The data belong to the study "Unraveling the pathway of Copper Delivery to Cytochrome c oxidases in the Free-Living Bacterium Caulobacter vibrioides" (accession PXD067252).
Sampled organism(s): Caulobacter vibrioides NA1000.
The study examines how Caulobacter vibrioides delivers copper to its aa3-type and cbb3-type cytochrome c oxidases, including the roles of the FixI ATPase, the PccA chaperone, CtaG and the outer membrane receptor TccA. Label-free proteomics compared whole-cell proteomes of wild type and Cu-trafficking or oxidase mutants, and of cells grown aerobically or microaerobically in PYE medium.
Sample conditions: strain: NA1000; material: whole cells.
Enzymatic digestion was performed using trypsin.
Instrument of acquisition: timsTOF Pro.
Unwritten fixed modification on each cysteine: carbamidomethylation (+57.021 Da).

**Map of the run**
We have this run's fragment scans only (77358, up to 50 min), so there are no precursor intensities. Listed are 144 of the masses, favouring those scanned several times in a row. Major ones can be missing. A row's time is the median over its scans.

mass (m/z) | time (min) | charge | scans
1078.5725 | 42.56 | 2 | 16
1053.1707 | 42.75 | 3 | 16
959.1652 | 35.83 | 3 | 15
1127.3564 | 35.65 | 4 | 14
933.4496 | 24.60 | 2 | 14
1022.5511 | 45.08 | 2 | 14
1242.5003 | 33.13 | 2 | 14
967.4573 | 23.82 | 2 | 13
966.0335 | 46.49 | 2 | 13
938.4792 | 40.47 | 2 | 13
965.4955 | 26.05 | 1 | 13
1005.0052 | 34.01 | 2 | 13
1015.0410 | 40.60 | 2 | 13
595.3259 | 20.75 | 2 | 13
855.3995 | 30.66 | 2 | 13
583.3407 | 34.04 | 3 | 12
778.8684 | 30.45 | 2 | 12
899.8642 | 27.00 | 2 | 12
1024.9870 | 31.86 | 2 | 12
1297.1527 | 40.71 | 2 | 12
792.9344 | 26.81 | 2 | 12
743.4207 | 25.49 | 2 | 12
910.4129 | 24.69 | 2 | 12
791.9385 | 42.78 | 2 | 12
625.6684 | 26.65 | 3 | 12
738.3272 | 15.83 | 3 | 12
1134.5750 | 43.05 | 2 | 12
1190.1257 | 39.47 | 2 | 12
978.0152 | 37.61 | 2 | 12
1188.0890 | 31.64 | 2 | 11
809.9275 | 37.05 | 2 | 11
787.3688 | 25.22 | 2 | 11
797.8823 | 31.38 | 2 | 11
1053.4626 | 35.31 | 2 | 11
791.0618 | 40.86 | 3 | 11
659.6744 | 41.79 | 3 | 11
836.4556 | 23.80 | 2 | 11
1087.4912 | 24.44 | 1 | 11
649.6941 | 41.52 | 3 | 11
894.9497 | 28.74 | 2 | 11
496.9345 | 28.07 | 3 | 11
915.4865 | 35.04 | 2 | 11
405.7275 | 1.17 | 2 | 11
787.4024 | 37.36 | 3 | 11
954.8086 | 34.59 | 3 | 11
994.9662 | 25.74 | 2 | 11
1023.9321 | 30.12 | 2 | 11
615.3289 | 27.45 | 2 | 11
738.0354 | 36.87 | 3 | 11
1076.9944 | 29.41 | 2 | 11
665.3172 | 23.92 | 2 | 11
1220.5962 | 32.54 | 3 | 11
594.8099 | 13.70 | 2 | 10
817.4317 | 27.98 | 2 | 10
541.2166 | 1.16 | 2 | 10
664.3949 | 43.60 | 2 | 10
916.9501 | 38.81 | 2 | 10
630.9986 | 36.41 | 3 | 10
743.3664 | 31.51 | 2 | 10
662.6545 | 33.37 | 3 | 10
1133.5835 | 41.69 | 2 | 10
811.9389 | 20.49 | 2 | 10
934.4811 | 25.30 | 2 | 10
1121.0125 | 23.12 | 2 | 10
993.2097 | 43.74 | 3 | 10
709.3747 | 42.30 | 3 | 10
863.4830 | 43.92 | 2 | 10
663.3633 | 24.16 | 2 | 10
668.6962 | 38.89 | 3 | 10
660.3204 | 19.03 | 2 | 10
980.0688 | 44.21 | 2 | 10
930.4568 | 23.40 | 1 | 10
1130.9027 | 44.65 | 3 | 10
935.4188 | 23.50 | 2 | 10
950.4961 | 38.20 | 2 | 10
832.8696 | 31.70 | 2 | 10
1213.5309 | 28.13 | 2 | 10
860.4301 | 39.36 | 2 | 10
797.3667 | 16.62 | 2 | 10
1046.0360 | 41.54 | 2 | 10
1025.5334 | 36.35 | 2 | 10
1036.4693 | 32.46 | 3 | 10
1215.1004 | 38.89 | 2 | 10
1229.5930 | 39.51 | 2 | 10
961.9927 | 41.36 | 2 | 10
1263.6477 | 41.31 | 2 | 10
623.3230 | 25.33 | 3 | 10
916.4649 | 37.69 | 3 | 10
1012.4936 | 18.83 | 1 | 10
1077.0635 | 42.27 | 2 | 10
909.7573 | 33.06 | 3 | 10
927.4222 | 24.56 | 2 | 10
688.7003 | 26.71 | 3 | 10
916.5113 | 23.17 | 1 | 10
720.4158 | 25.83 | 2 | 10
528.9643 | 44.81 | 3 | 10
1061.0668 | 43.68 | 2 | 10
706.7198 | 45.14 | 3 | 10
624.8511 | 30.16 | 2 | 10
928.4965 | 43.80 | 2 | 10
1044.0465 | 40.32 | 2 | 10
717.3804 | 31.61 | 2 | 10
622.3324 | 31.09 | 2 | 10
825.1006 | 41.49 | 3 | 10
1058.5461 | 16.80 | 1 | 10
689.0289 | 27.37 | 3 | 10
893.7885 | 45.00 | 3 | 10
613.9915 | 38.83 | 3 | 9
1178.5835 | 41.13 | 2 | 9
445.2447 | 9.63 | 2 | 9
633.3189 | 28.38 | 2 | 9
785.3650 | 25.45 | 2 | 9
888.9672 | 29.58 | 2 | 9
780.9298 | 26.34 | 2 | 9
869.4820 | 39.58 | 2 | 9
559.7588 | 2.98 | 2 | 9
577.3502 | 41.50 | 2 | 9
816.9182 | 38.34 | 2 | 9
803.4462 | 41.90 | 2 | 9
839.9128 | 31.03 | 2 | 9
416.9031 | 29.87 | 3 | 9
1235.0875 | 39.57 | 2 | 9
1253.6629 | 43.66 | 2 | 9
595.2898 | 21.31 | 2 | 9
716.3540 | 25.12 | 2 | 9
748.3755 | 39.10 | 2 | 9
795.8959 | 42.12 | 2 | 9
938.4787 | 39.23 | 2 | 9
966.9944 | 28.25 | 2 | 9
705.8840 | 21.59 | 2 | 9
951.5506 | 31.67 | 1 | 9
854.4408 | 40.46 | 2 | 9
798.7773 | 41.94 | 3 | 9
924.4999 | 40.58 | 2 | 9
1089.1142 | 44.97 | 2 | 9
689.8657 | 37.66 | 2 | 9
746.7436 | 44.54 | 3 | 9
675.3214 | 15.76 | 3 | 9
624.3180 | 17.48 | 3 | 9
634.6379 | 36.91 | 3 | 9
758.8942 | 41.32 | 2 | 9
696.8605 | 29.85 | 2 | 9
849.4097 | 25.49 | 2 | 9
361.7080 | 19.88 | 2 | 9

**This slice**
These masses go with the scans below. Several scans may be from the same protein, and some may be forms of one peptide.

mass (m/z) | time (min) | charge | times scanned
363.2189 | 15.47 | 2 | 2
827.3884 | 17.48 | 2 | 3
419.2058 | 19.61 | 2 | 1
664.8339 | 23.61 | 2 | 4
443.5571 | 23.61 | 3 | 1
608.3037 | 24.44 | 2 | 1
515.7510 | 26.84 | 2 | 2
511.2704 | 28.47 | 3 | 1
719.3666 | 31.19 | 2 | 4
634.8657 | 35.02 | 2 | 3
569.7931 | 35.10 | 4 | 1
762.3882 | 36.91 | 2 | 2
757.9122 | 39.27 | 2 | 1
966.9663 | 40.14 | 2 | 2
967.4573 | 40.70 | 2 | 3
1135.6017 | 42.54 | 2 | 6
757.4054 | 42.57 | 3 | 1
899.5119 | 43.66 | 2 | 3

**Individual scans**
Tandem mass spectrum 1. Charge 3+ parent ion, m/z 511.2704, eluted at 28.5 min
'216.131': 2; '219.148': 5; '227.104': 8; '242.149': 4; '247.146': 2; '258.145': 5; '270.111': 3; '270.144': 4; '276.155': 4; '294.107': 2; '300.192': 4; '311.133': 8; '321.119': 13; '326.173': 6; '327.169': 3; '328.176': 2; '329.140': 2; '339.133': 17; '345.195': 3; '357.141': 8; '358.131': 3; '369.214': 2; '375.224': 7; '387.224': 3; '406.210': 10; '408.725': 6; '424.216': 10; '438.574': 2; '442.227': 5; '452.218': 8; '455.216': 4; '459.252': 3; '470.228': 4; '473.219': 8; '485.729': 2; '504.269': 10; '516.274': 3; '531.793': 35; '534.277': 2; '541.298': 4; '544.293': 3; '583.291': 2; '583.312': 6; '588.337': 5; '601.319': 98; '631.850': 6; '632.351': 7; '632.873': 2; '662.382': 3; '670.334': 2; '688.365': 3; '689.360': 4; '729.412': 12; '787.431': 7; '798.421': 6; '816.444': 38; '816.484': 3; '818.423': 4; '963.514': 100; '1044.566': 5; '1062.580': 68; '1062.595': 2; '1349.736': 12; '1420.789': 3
Leading candidate: [Glu->pyro-Glu]-EASSIVFSKPEVEK
Confidence: good
Explained peaks: int(VF-CO) (219.15) | int(PE) (227.10) | int(VF) (247.15) | y2-H2O (258.15) | b3 (270.11) | y2 (276.16) | int(SIV) (300.19) | int(PEV) (326.17) | b4-H2O (339.13) | b4 (357.14) | y3 (375.22) | int(SSIV) (387.22) | y7++ (408.73) | a5 (442.23) | b5-H2O (452.22) | int(PEVE) (455.22) | b5 (470.23) | y4 (504.27) | y9++ (531.79) | y5-H2O (583.31) | y10++ (588.34) | y5 (601.32) | y11++ (631.85) | y11++ isotope (632.35) | y6 (729.41) | y7 (816.44) | y8 (963.51) | y9-H2O (1044.57) | y9 (1062.58) | y12 (1349.74) | y13 (1420.79)

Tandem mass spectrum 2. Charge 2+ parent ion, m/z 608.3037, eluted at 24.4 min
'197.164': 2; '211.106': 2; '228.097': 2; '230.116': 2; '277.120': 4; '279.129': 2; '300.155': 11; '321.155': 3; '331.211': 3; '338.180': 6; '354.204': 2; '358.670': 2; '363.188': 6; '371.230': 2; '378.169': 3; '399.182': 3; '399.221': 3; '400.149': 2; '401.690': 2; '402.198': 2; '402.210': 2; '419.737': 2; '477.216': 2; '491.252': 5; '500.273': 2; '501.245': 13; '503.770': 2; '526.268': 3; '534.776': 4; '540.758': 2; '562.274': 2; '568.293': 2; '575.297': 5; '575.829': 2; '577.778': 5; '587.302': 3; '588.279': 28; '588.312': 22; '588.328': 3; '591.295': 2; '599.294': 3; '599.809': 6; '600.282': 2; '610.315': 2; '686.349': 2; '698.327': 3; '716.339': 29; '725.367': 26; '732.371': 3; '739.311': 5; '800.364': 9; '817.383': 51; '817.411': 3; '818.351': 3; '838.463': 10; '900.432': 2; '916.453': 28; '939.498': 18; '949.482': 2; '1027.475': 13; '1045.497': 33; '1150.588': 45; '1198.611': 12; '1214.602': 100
Leading candidate: AVEVTQSYYR
Confidence: firm
Explained peaks: int(TQ) (230.12) | b3 (300.16) | y2-NH3 (321.16) | y2 (338.18) | y5++ (358.67) | a4 (371.23) | b4 (399.22) | b5 (500.27) | y3 (501.25) | y4 (588.28) | parent-H2O++ (599.29) | b6-H2O (610.32) | b7-NH3 (698.33) | y5 (716.34) | y6-NH3 (800.36) | y6 (817.38) | y7 (916.45) | y8-H2O (1027.48) | y8 (1045.50)

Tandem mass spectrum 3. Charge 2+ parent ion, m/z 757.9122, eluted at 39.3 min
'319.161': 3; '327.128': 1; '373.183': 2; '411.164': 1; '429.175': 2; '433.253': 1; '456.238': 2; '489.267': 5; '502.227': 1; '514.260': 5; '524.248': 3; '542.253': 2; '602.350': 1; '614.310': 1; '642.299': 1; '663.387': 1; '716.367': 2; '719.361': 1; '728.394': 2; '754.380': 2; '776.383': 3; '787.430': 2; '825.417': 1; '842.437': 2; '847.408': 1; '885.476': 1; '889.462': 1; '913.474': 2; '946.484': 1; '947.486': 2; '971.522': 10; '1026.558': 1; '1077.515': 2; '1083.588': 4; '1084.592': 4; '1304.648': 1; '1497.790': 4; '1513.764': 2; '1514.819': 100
Leading candidate: RTDELLNALGLGDK
Confidence: good
Explained peaks: y3 (319.16) | b3 (373.18) | y5 (489.27) | b4 (502.23) | y6 (602.35) | b6 (728.39) | y8 (787.43) | b7-NH3 (825.42) | b7 (842.44) | a8 (885.48) | b8 (913.47) | b9 (1026.56) | b10 (1083.59) | b10 isotope (1084.59) | parent (1514.82)
Probably mixed in: IVLNMGIGEAVADSK/2 at m/z 758.91, with y7 (719.36) | y8 (776.38) | y9 (889.46) | y10 (946.48) | y13 (1304.65)

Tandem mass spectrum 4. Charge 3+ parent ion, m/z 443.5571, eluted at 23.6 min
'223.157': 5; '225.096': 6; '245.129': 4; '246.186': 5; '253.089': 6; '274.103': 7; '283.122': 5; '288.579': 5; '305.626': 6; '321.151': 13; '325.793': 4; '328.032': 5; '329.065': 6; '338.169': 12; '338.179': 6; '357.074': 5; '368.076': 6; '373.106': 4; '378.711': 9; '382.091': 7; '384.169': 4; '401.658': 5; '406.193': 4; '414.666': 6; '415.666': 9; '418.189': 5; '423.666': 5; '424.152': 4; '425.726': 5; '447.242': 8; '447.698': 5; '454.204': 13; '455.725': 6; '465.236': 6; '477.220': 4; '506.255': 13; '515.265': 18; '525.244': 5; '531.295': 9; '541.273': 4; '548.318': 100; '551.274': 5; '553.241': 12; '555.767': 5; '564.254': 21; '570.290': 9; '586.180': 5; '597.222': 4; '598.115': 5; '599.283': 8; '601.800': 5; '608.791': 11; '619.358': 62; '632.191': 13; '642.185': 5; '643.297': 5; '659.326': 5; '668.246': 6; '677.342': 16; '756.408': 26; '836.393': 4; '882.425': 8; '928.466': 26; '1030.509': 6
Leading candidate: LDATGDHAPLYR
Confidence: firm
Explained peaks: int(TGD) (274.10) | y2-NH3 (321.15) | y2 (338.18) | y6++ (378.71) | y8-H2O++ (455.73) | y9-H2O++ (506.26) | y9++ (515.27) | y4-NH3 (531.30) | y4 (548.32) | y11-H2O++ (599.28) | y5 (619.36) | y6 (756.41) | y8 (928.47)

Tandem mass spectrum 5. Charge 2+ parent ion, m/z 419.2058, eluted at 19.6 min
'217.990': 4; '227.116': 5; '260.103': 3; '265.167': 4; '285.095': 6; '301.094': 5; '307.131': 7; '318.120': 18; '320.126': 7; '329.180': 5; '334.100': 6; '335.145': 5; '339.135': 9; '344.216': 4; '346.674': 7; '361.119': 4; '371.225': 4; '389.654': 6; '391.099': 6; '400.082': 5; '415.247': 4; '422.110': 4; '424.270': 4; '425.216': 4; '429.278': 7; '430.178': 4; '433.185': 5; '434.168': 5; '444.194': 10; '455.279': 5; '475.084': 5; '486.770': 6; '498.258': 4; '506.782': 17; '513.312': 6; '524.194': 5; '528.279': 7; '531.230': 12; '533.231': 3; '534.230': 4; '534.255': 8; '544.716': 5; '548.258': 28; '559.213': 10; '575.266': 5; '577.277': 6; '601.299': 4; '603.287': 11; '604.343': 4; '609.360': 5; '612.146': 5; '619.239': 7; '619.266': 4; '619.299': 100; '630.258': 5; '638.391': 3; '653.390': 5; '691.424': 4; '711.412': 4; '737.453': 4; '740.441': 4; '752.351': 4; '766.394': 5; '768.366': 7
Leading candidate: AFANVCR
Confidence: speculative
Explained peaks: y2-NH3 (318.12) | y2 (335.15) | y4-NH3 (531.23) | y4 (548.26) | y5 (619.30)

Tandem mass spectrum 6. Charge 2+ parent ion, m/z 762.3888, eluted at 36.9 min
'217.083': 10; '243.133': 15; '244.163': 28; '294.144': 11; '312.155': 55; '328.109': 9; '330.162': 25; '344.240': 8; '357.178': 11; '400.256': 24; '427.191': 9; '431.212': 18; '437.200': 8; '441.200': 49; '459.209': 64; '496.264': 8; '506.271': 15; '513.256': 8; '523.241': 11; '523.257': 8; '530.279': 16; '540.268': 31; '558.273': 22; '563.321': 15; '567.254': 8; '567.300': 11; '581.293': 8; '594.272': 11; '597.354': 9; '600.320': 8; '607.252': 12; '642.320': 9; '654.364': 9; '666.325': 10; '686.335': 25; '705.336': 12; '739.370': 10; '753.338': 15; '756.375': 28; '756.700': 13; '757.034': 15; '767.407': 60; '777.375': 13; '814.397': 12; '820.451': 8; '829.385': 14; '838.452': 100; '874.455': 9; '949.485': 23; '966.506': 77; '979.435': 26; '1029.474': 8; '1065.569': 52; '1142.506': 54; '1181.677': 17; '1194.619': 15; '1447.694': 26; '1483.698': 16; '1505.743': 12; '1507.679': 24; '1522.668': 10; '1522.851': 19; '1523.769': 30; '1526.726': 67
Leading candidate: ESLEVQAGFYGVPK
Confidence: firm
Explained peaks: b2 (217.08) | int(LE) (243.13) | y2 (244.16) | b3-H2O (312.16) | b3 (330.16) | int(EVQ) (357.18) | y4 (400.26) | a4 (431.21) | b4-H2O (441.20) | b4 (459.21) | b5-H2O (540.27) | b5 (558.27) | y5 (563.32) | y12++ (654.36) | b6 (686.34) | b7-H2O (739.37) | y7 (767.41) | b8 (814.40) | y8 (838.45) | y9-NH3 (949.49) | y9 (966.51) | y10 (1065.57) | y11 (1194.62) | parent (1523.77)

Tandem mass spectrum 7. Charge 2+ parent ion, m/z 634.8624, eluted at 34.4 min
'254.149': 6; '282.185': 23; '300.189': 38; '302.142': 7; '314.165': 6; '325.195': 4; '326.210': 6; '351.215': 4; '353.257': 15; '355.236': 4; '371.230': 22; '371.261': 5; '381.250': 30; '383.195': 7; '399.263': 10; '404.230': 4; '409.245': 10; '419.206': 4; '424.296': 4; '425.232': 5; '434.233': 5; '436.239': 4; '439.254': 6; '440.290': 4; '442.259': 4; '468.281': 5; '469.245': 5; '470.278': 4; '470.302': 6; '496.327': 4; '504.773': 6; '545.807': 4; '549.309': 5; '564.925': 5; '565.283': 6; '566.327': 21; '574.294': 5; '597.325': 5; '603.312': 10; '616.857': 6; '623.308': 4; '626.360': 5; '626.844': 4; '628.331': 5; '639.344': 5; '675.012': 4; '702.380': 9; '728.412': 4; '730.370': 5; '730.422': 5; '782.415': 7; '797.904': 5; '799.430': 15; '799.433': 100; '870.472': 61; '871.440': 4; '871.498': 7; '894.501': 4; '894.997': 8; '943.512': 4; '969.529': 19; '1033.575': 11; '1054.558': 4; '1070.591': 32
Leading candidate: VVTVAPVGELER
Confidence: firm
Explained peaks: int(PVG) (254.15) | b3-H2O (282.19) | b3 (300.19) | int(VTVA) (371.23) | b4-H2O (381.25) | int(PVGE) (383.20) | b4 (399.26) | b5 (470.30) | y5 (603.31) | parent-NH3++ (626.36) | y6 (702.38) | y7-NH3 (782.42) | y7 (799.43) | y8 (870.47) | y9 (969.53) | y10 (1070.59)

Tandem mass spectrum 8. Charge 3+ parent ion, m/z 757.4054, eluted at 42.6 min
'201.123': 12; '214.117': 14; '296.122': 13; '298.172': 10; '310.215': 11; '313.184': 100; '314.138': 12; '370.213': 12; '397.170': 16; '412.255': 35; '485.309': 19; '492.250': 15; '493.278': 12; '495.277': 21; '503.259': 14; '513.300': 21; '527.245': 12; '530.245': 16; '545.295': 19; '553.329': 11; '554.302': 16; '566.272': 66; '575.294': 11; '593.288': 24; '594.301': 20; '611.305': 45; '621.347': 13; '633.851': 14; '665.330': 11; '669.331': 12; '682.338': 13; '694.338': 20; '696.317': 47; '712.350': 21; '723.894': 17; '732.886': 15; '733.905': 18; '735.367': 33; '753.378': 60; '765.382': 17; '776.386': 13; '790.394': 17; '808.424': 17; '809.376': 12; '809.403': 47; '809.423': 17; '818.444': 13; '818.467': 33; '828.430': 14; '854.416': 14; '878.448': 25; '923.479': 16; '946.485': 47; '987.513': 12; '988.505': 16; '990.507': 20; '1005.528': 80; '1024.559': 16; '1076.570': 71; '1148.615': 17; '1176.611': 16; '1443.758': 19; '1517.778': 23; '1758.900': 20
Leading candidate: NVVVTPESPVTAAPVLEGFDTK
Confidence: good
Explained peaks: b2 (214.12) | int(VTP) (298.17) | b3 (313.18) | b4 (412.26) | a5 (485.31) | y4-H2O (492.25) | y9++ (503.26) | b5 (513.30) | int(PESPVT) (611.31) | y6 (696.32) | b8-H2O (808.42) | y7 (809.40) | b8-H2O isotope (809.42) | b9 (923.48) | y9-H2O (987.51) | y9-NH3 (988.51) | y9 (1005.53) | y10 (1076.57) | b12-H2O (1176.61) | b15-H2O (1443.76)

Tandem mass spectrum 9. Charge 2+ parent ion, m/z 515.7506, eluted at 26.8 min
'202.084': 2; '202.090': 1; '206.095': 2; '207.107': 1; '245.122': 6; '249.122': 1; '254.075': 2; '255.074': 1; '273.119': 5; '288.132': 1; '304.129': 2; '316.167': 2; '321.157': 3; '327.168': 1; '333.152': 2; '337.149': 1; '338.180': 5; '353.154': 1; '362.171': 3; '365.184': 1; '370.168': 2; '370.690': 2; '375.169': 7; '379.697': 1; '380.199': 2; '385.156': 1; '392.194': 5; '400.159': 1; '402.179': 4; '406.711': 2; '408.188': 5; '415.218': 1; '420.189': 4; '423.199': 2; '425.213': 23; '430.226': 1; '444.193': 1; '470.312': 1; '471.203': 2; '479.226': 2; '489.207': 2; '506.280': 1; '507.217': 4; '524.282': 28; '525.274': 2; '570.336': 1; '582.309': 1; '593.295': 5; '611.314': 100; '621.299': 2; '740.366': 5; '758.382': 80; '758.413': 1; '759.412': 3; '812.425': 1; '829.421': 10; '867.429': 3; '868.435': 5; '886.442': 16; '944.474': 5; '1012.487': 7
Leading candidate: SGGAFSVSYR
Confidence: firm
Explained peaks: b3 (202.08) | a4 (245.12) | b4 (273.12) | y2-NH3 (321.16) | y2 (338.18) | y6-H2O++ (370.69) | y6++ (379.70) | a5 (392.19) | b5-H2O (402.18) | y3-NH3 (408.19) | y7++ (415.22) | b5 (420.19) | y3 (425.21) | a6 (479.23) | b6-H2O (489.21) | b6 (507.22) | y4 (524.28) | y5-H2O (593.30) | y5 (611.31) | y6-H2O (740.37) | y6 (758.38) | y7 (829.42) | y8-H2O (868.44) | y8 (886.44)

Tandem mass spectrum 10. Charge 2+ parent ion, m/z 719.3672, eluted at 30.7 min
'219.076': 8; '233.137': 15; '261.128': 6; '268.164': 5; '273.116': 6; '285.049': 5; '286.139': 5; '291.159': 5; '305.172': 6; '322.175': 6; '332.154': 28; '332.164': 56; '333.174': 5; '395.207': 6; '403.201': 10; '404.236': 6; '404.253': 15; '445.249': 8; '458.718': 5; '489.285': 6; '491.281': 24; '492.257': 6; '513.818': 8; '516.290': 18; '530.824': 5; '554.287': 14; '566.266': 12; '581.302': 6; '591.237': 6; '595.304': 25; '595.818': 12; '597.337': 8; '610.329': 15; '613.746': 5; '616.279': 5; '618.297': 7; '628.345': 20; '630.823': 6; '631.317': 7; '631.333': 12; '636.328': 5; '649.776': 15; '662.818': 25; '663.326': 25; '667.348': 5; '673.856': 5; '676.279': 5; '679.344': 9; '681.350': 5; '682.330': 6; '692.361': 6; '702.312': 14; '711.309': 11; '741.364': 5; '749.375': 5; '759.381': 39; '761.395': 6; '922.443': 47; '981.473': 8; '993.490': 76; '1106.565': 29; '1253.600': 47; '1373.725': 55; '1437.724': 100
Leading candidate: IAM[Oxidation]IAYMHSLGSK
Confidence: firm
Explained peaks: int(M[Oxidation]I) (261.13) | b3-CH4SO (268.16) | b3 (332.16) | int(HSLG) (395.21) | int(AM[Oxidation]IA) (403.20) | y4 (404.25) | b4 (445.25) | y5 (491.28) | b5 (516.29) | y6-H2O (610.33) | y11-H2O++ (618.30) | y6 (628.35) | y12-CH4SO++ (630.82) | y12++ (662.82) | y12++ isotope (663.33) | b6 (679.34) | y7-H2O (741.36) | y7 (759.38) | y8 (922.44) | y9 (993.49) | y10 (1106.57) | y11 (1253.60) | parent (1437.72)

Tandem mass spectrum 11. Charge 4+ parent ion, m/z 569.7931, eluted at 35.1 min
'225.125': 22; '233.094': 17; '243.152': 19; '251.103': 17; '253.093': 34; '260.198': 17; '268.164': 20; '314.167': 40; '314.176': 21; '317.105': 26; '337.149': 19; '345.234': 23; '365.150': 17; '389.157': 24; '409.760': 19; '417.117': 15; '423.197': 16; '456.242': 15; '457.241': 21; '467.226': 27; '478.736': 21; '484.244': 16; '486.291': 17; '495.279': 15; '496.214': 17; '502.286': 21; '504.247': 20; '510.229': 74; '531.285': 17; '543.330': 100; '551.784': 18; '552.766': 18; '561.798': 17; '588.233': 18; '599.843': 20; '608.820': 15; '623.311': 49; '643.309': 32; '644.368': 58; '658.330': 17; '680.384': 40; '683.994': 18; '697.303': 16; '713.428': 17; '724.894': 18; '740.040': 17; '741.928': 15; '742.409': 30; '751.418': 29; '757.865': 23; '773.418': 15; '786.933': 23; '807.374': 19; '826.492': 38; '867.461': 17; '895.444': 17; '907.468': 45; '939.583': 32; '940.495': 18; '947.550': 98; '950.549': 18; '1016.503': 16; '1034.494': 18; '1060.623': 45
Leading candidate: NISDNYSDGLHIPVAHPGLTR
Confidence: good
Explained peaks: y5 (543.33) | y6 (680.38) | y7 (751.42) | y9 (947.55) | y19-NH3++ (1016.50) | y10 (1060.62)

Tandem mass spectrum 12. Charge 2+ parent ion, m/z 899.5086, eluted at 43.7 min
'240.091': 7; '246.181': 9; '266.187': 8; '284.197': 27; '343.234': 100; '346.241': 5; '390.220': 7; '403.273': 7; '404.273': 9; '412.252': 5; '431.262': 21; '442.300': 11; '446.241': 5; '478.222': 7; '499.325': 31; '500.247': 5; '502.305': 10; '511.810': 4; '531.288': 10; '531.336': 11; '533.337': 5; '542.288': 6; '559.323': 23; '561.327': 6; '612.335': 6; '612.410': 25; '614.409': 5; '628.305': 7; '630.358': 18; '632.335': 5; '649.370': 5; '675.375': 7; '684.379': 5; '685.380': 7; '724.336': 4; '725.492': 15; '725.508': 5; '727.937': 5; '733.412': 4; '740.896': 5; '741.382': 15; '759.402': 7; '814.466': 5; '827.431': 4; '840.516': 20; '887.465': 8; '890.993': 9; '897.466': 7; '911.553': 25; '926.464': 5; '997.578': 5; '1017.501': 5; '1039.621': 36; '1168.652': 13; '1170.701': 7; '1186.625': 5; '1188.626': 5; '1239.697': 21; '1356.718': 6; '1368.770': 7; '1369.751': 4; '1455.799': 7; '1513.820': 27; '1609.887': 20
Leading candidate: AVLFQAEQADLLGVPVK
Confidence: firm
Explained peaks: y2 (246.18) | b3-H2O (266.19) | b3 (284.20) | y3 (343.23) | a4 (403.27) | y8-NH3++ (412.25) | b4 (431.26) | y4 (442.30) | y5 (499.33) | b5-NH3 (542.29) | b5 (559.32) | y6 (612.41) | b6 (630.36) | y13-H2O++ (675.38) | y13++ (684.38) | y7 (725.49) | b7-H2O (741.38) | b7 (759.40) | y15++ (814.47) | y8 (840.52) | b8 (887.47) | parent-NH3++ (890.99) | y9 (911.55) | y10 (1039.62) | y11 (1168.65) | b11 (1186.63) | y12 (1239.70) | b13 (1356.72) | b14 (1455.80) | y15-H2O (1609.89)

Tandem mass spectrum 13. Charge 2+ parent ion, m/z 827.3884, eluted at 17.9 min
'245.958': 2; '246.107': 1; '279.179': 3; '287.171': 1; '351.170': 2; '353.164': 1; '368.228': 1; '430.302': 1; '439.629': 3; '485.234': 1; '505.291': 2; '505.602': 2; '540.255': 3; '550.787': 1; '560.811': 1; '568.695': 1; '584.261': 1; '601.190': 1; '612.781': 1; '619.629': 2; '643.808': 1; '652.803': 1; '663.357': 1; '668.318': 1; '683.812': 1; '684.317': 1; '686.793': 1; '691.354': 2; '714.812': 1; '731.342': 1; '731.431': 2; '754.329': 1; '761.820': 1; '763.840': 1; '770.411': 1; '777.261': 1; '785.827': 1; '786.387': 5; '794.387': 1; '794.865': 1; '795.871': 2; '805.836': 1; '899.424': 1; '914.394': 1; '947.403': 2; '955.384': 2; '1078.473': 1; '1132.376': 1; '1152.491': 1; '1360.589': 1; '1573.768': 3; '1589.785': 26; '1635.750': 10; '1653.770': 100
Leading candidate: KPAAHADFNYSTGM[Oxidation]K
Confidence: good
Explained peaks: b3-H2O (279.18) | y3-CH4SO (287.17) | y3 (351.17) | b4 (368.23) | b5 (505.29) | a7 (663.36) | b7 (691.35) | y13++ (714.81) | b14++ (754.33) | y8-CH4SO (899.42) | parent (1653.77)

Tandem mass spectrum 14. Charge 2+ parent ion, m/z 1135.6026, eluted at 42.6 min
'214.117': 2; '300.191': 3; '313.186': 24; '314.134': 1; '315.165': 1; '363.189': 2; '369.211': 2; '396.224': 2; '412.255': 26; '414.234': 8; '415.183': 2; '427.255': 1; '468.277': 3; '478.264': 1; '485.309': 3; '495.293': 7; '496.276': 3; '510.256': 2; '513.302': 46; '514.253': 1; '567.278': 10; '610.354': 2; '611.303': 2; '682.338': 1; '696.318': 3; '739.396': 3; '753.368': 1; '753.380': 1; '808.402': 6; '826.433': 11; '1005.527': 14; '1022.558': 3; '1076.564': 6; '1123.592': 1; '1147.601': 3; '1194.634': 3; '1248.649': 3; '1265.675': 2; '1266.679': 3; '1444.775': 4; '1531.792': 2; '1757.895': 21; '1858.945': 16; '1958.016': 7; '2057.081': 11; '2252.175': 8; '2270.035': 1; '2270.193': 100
Same neutral mass as scan 8, in a different charge state and at about the same time. Recurring here: scan 8's b2, b3, b4, b5, y6, y9 and y10.
Leading candidate: NVVVTPESPVTAAPVLEGFDTK
Confidence: firm
Explained peaks: b2 (214.12) | int(VVT) (300.19) | b3 (313.19) | int(PES) (314.13) | y3 (363.19) | int(PVTA) (369.21) | b4 (412.26) | int(TPES) (415.18) | a5 (485.31) | b5-H2O (495.29) | b5-NH3 (496.28) | y4 (510.26) | b5 (513.30) | y5 (567.28) | b6 (610.35) | int(PESPVT) (611.30) | y6 (696.32) | b7 (739.40) | b8 (826.43) | y9 (1005.53) | b10 (1022.56) | y10 (1076.56) | b11 (1123.59) | y11 (1147.60) | b12 (1194.63) | y12 (1248.65) | b13 (1265.68) | y14 (1444.78) | y15 (1531.79) | y17 (1757.90) | y18 (1858.95) | y19 (1958.02) | y20 (2057.08) | parent (2270.19)

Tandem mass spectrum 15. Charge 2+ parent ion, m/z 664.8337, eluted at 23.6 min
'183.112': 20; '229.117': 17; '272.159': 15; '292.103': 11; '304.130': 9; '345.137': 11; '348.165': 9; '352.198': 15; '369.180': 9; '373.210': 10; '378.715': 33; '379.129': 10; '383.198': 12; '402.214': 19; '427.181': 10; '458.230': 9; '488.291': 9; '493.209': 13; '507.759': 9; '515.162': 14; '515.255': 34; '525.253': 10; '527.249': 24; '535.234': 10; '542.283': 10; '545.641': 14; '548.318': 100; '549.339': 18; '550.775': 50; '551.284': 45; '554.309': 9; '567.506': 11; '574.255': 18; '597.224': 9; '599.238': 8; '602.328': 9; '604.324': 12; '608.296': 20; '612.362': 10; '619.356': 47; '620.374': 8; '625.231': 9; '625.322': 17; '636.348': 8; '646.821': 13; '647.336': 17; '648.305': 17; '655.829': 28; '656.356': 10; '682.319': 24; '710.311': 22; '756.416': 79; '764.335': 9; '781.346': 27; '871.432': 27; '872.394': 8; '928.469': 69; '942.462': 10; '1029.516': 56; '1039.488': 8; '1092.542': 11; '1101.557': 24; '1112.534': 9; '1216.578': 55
Same neutral mass as scan 4, at another charge and at about the same time. Shared peaks include that scan's y4, y5, y6, y6++, y8 and y9++.
Leading candidate: LDATGDHAPLYR
Confidence: firm
Explained peaks: b2 (229.12) | a3 (272.16) | y6++ (378.72) | b4-H2O (383.20) | b5 (458.23) | y9++ (515.26) | y4 (548.32) | y10++ (550.78) | y5-NH3 (602.33) | y11++ (608.30) | y5 (619.36) | parent-H2O++ (655.83) | a7 (682.32) | b7 (710.31) | y6 (756.42) | b8 (781.35) | y7 (871.43) | y8 (928.47) | y9 (1029.52)

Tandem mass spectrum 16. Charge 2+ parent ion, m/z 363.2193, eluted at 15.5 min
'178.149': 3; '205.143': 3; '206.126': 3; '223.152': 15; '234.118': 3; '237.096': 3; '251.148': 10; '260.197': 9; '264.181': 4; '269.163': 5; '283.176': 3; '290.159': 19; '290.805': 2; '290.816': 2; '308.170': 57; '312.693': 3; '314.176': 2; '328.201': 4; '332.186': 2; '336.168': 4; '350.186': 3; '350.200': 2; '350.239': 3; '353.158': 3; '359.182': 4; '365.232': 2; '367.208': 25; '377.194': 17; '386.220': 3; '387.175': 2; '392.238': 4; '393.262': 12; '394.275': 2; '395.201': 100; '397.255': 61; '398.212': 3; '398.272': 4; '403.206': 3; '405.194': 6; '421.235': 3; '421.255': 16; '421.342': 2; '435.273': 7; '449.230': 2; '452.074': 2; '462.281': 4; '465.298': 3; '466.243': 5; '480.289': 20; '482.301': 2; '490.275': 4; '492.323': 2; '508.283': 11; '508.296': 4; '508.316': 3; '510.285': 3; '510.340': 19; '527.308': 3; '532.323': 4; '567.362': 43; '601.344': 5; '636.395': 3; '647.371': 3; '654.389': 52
Leading candidate: ASGLHIK
Confidence: firm
Explained peaks: y2 (260.20) | int(GLH) (308.17) | int(SGLH) (395.20) | y3 (397.26) | int(GLHI) (421.26) | b5 (466.24) | y4 (510.34) | y5 (567.36) | y6 (654.39)

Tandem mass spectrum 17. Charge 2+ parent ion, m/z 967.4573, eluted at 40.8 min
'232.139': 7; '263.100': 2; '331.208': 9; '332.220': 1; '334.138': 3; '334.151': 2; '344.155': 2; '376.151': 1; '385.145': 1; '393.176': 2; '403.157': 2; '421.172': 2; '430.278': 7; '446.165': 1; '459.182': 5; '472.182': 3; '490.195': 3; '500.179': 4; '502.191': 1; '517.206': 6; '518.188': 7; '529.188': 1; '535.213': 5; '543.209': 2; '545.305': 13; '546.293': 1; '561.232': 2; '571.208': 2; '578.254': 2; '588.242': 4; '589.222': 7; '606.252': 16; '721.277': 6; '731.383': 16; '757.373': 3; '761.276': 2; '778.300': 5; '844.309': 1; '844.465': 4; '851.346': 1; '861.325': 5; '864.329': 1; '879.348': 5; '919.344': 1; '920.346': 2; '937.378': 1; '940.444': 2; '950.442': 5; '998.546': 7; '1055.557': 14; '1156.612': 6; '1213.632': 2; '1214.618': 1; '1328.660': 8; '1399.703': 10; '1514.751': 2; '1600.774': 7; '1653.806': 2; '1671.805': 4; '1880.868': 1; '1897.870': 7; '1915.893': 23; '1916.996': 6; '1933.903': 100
Leading candidate: FDASNAN[Deamidated]GTGPGLWDVVGR
Confidence: firm
Explained peaks: y2 (232.14) | b2 (263.10) | y3 (331.21) | b3 (334.14) | int(ASNA) (344.16) | a4 (393.18) | b4-H2O (403.16) | b4 (421.17) | y4 (430.28) | b5-H2O (517.21) | b5-NH3 (518.19) | b5 (535.21) | y5 (545.31) | a6 (578.25) | b6-H2O (588.24) | b6-NH3 (589.22) | b6 (606.25) | b7 (721.28) | y6 (731.38) | y15++ (757.37) | b8-NH3 (761.28) | b8 (778.30) | y7 (844.47) | b9 (879.35) | b10-NH3 (919.34) | y9 (998.55) | y10 (1055.56) | y11 (1156.61) | y12 (1213.63) | y13 (1328.66) | y14 (1399.70) | y16 (1600.77) | y17-H2O (1653.81) | y17 (1671.81) | parent (1933.90)

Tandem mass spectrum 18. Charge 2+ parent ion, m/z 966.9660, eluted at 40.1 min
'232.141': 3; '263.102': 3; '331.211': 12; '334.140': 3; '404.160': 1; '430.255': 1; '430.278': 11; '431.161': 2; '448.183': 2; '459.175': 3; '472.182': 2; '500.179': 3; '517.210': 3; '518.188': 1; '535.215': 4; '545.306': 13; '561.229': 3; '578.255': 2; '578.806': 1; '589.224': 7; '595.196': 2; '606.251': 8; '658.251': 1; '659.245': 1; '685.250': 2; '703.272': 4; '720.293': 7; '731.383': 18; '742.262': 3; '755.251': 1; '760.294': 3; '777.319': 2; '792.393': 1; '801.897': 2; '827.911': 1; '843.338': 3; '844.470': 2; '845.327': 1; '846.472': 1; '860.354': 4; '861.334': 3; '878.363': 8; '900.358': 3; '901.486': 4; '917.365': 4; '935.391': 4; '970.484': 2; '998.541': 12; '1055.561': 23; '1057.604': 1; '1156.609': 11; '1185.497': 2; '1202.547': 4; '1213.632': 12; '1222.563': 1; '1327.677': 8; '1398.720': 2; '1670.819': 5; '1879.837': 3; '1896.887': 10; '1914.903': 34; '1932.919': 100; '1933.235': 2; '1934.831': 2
Against scan 17, the neutral mass is about 0.98 Da lighter. The peaks in common include scan 17's y4, y5, y6, y7, y9, y10, y11 and y12. Moved by the same mass: scan 17's b7 to 720.29, b8 to 777.32, b9 to 878.36, y13 to 1327.68, y14 to 1398.72.
Leading candidate: FDASNANGTGPGLWDVVGR
Confidence: firm
Explained peaks: y2 (232.14) | b2 (263.10) | y3 (331.21) | b3 (334.14) | y4 (430.28) | b5-H2O (517.21) | b5-NH3 (518.19) | b5 (535.22) | y5 (545.31) | a6 (578.26) | y11++ (578.81) | b6-NH3 (589.22) | b6 (606.25) | b7-NH3 (703.27) | b7 (720.29) | y6 (731.38) | b8-NH3 (760.29) | b8 (777.32) | y7 (844.47) | b9-H2O (860.35) | b9-NH3 (861.33) | b9 (878.36) | y8 (901.49) | b10-H2O (917.37) | b10 (935.39) | y9 (998.54) | y10 (1055.56) | y11 (1156.61) | b13 (1202.55) | y12 (1213.63) | y13 (1327.68) | y14 (1398.72) | y17 (1670.82) | parent (1932.92)

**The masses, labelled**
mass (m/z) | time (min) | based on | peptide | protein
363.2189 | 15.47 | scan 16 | ASGLHIK | ABC transporter ATP-binding protein (A0A0H3C4N4)
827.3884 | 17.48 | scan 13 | KPAAHADFNYSTGM[Oxidation]K | Cytochrome c2 (A0A0H3CC26)
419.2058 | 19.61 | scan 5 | AFANVCR (only a guess) | Ring hydroxylating dioxygenase, alpha-subunit (A0A0H3CB50), if the peptide is right
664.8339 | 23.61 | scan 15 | LDATGDHAPLYR | GntR-family transcriptional regulator (A0A0H3C5X5)
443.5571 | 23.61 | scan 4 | LDATGDHAPLYR | GntR-family transcriptional regulator (A0A0H3C5X5)
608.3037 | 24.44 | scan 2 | AVEVTQSYYR | GntR-family transcriptional regulator (A0A0H3C5X5)
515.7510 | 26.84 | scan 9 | SGGAFSVSYR | ABC transporter ATP-binding protein (A0A0H3C4N4)
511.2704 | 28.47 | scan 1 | [Glu->pyro-Glu]-EASSIVFSKPEVEK | Cytochrome c2 (A0A0H3CC26)
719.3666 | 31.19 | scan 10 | IAM[Oxidation]IAYMHSLGSK | Cytochrome c2 (A0A0H3CC26)
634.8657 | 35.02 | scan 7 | VVTVAPVGELER | ABC transporter ATP-binding protein (A0A0H3C8Z9)
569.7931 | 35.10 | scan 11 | NISDNYSDGLHIPVAHPGLTR | Ring hydroxylating dioxygenase, alpha-subunit (A0A0H3CB50)
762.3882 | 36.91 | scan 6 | ESLEVQAGFYGVPK | ABC transporter ATP-binding protein (A0A0H3C4N4)
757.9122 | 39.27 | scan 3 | RTDELLNALGLGDK | ABC transporter ATP-binding protein (A0A0H3C4N4)
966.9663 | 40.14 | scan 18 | FDASNANGTGPGLWDVVGR | Cytochrome c2 (A0A0H3CC26)
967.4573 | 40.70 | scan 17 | FDASNAN[Deamidated]GTGPGLWDVVGR | Cytochrome c2 (A0A0H3CC26)
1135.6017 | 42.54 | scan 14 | NVVVTPESPVTAAPVLEGFDTK | ABC transporter ATP-binding protein (A0A0H3C4N4)
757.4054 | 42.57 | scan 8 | NVVVTPESPVTAAPVLEGFDTK | ABC transporter ATP-binding protein (A0A0H3C4N4)
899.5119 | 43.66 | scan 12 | AVLFQAEQADLLGVPVK | GntR-family transcriptional regulator (A0A0H3C5X5)

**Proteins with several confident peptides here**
- Scans 1, 10, 13, 17 and 18: 4 peptides of Cytochrome c2 (CCNA_03030, A0A0H3CC26). These scans cover residues 25-38, 87-120 and 162-174 of its 228 residues.
- Scans 2, 4, 12 and 15: 3 peptides of GntR-family transcriptional regulator (CCNA_00454, A0A0H3C5X5). These scans cover residues 33-44, 214-230 and 247-256 of its 270 residues.
- Scans 3, 6, 8, 9, 14 and 16: 5 peptides of ABC transporter ATP-binding protein (CCNA_00188, A0A0H3C4N4). These scans cover residues 105-118, 122-135, 237-258, 261-270 and 285-291 of its 320 residues.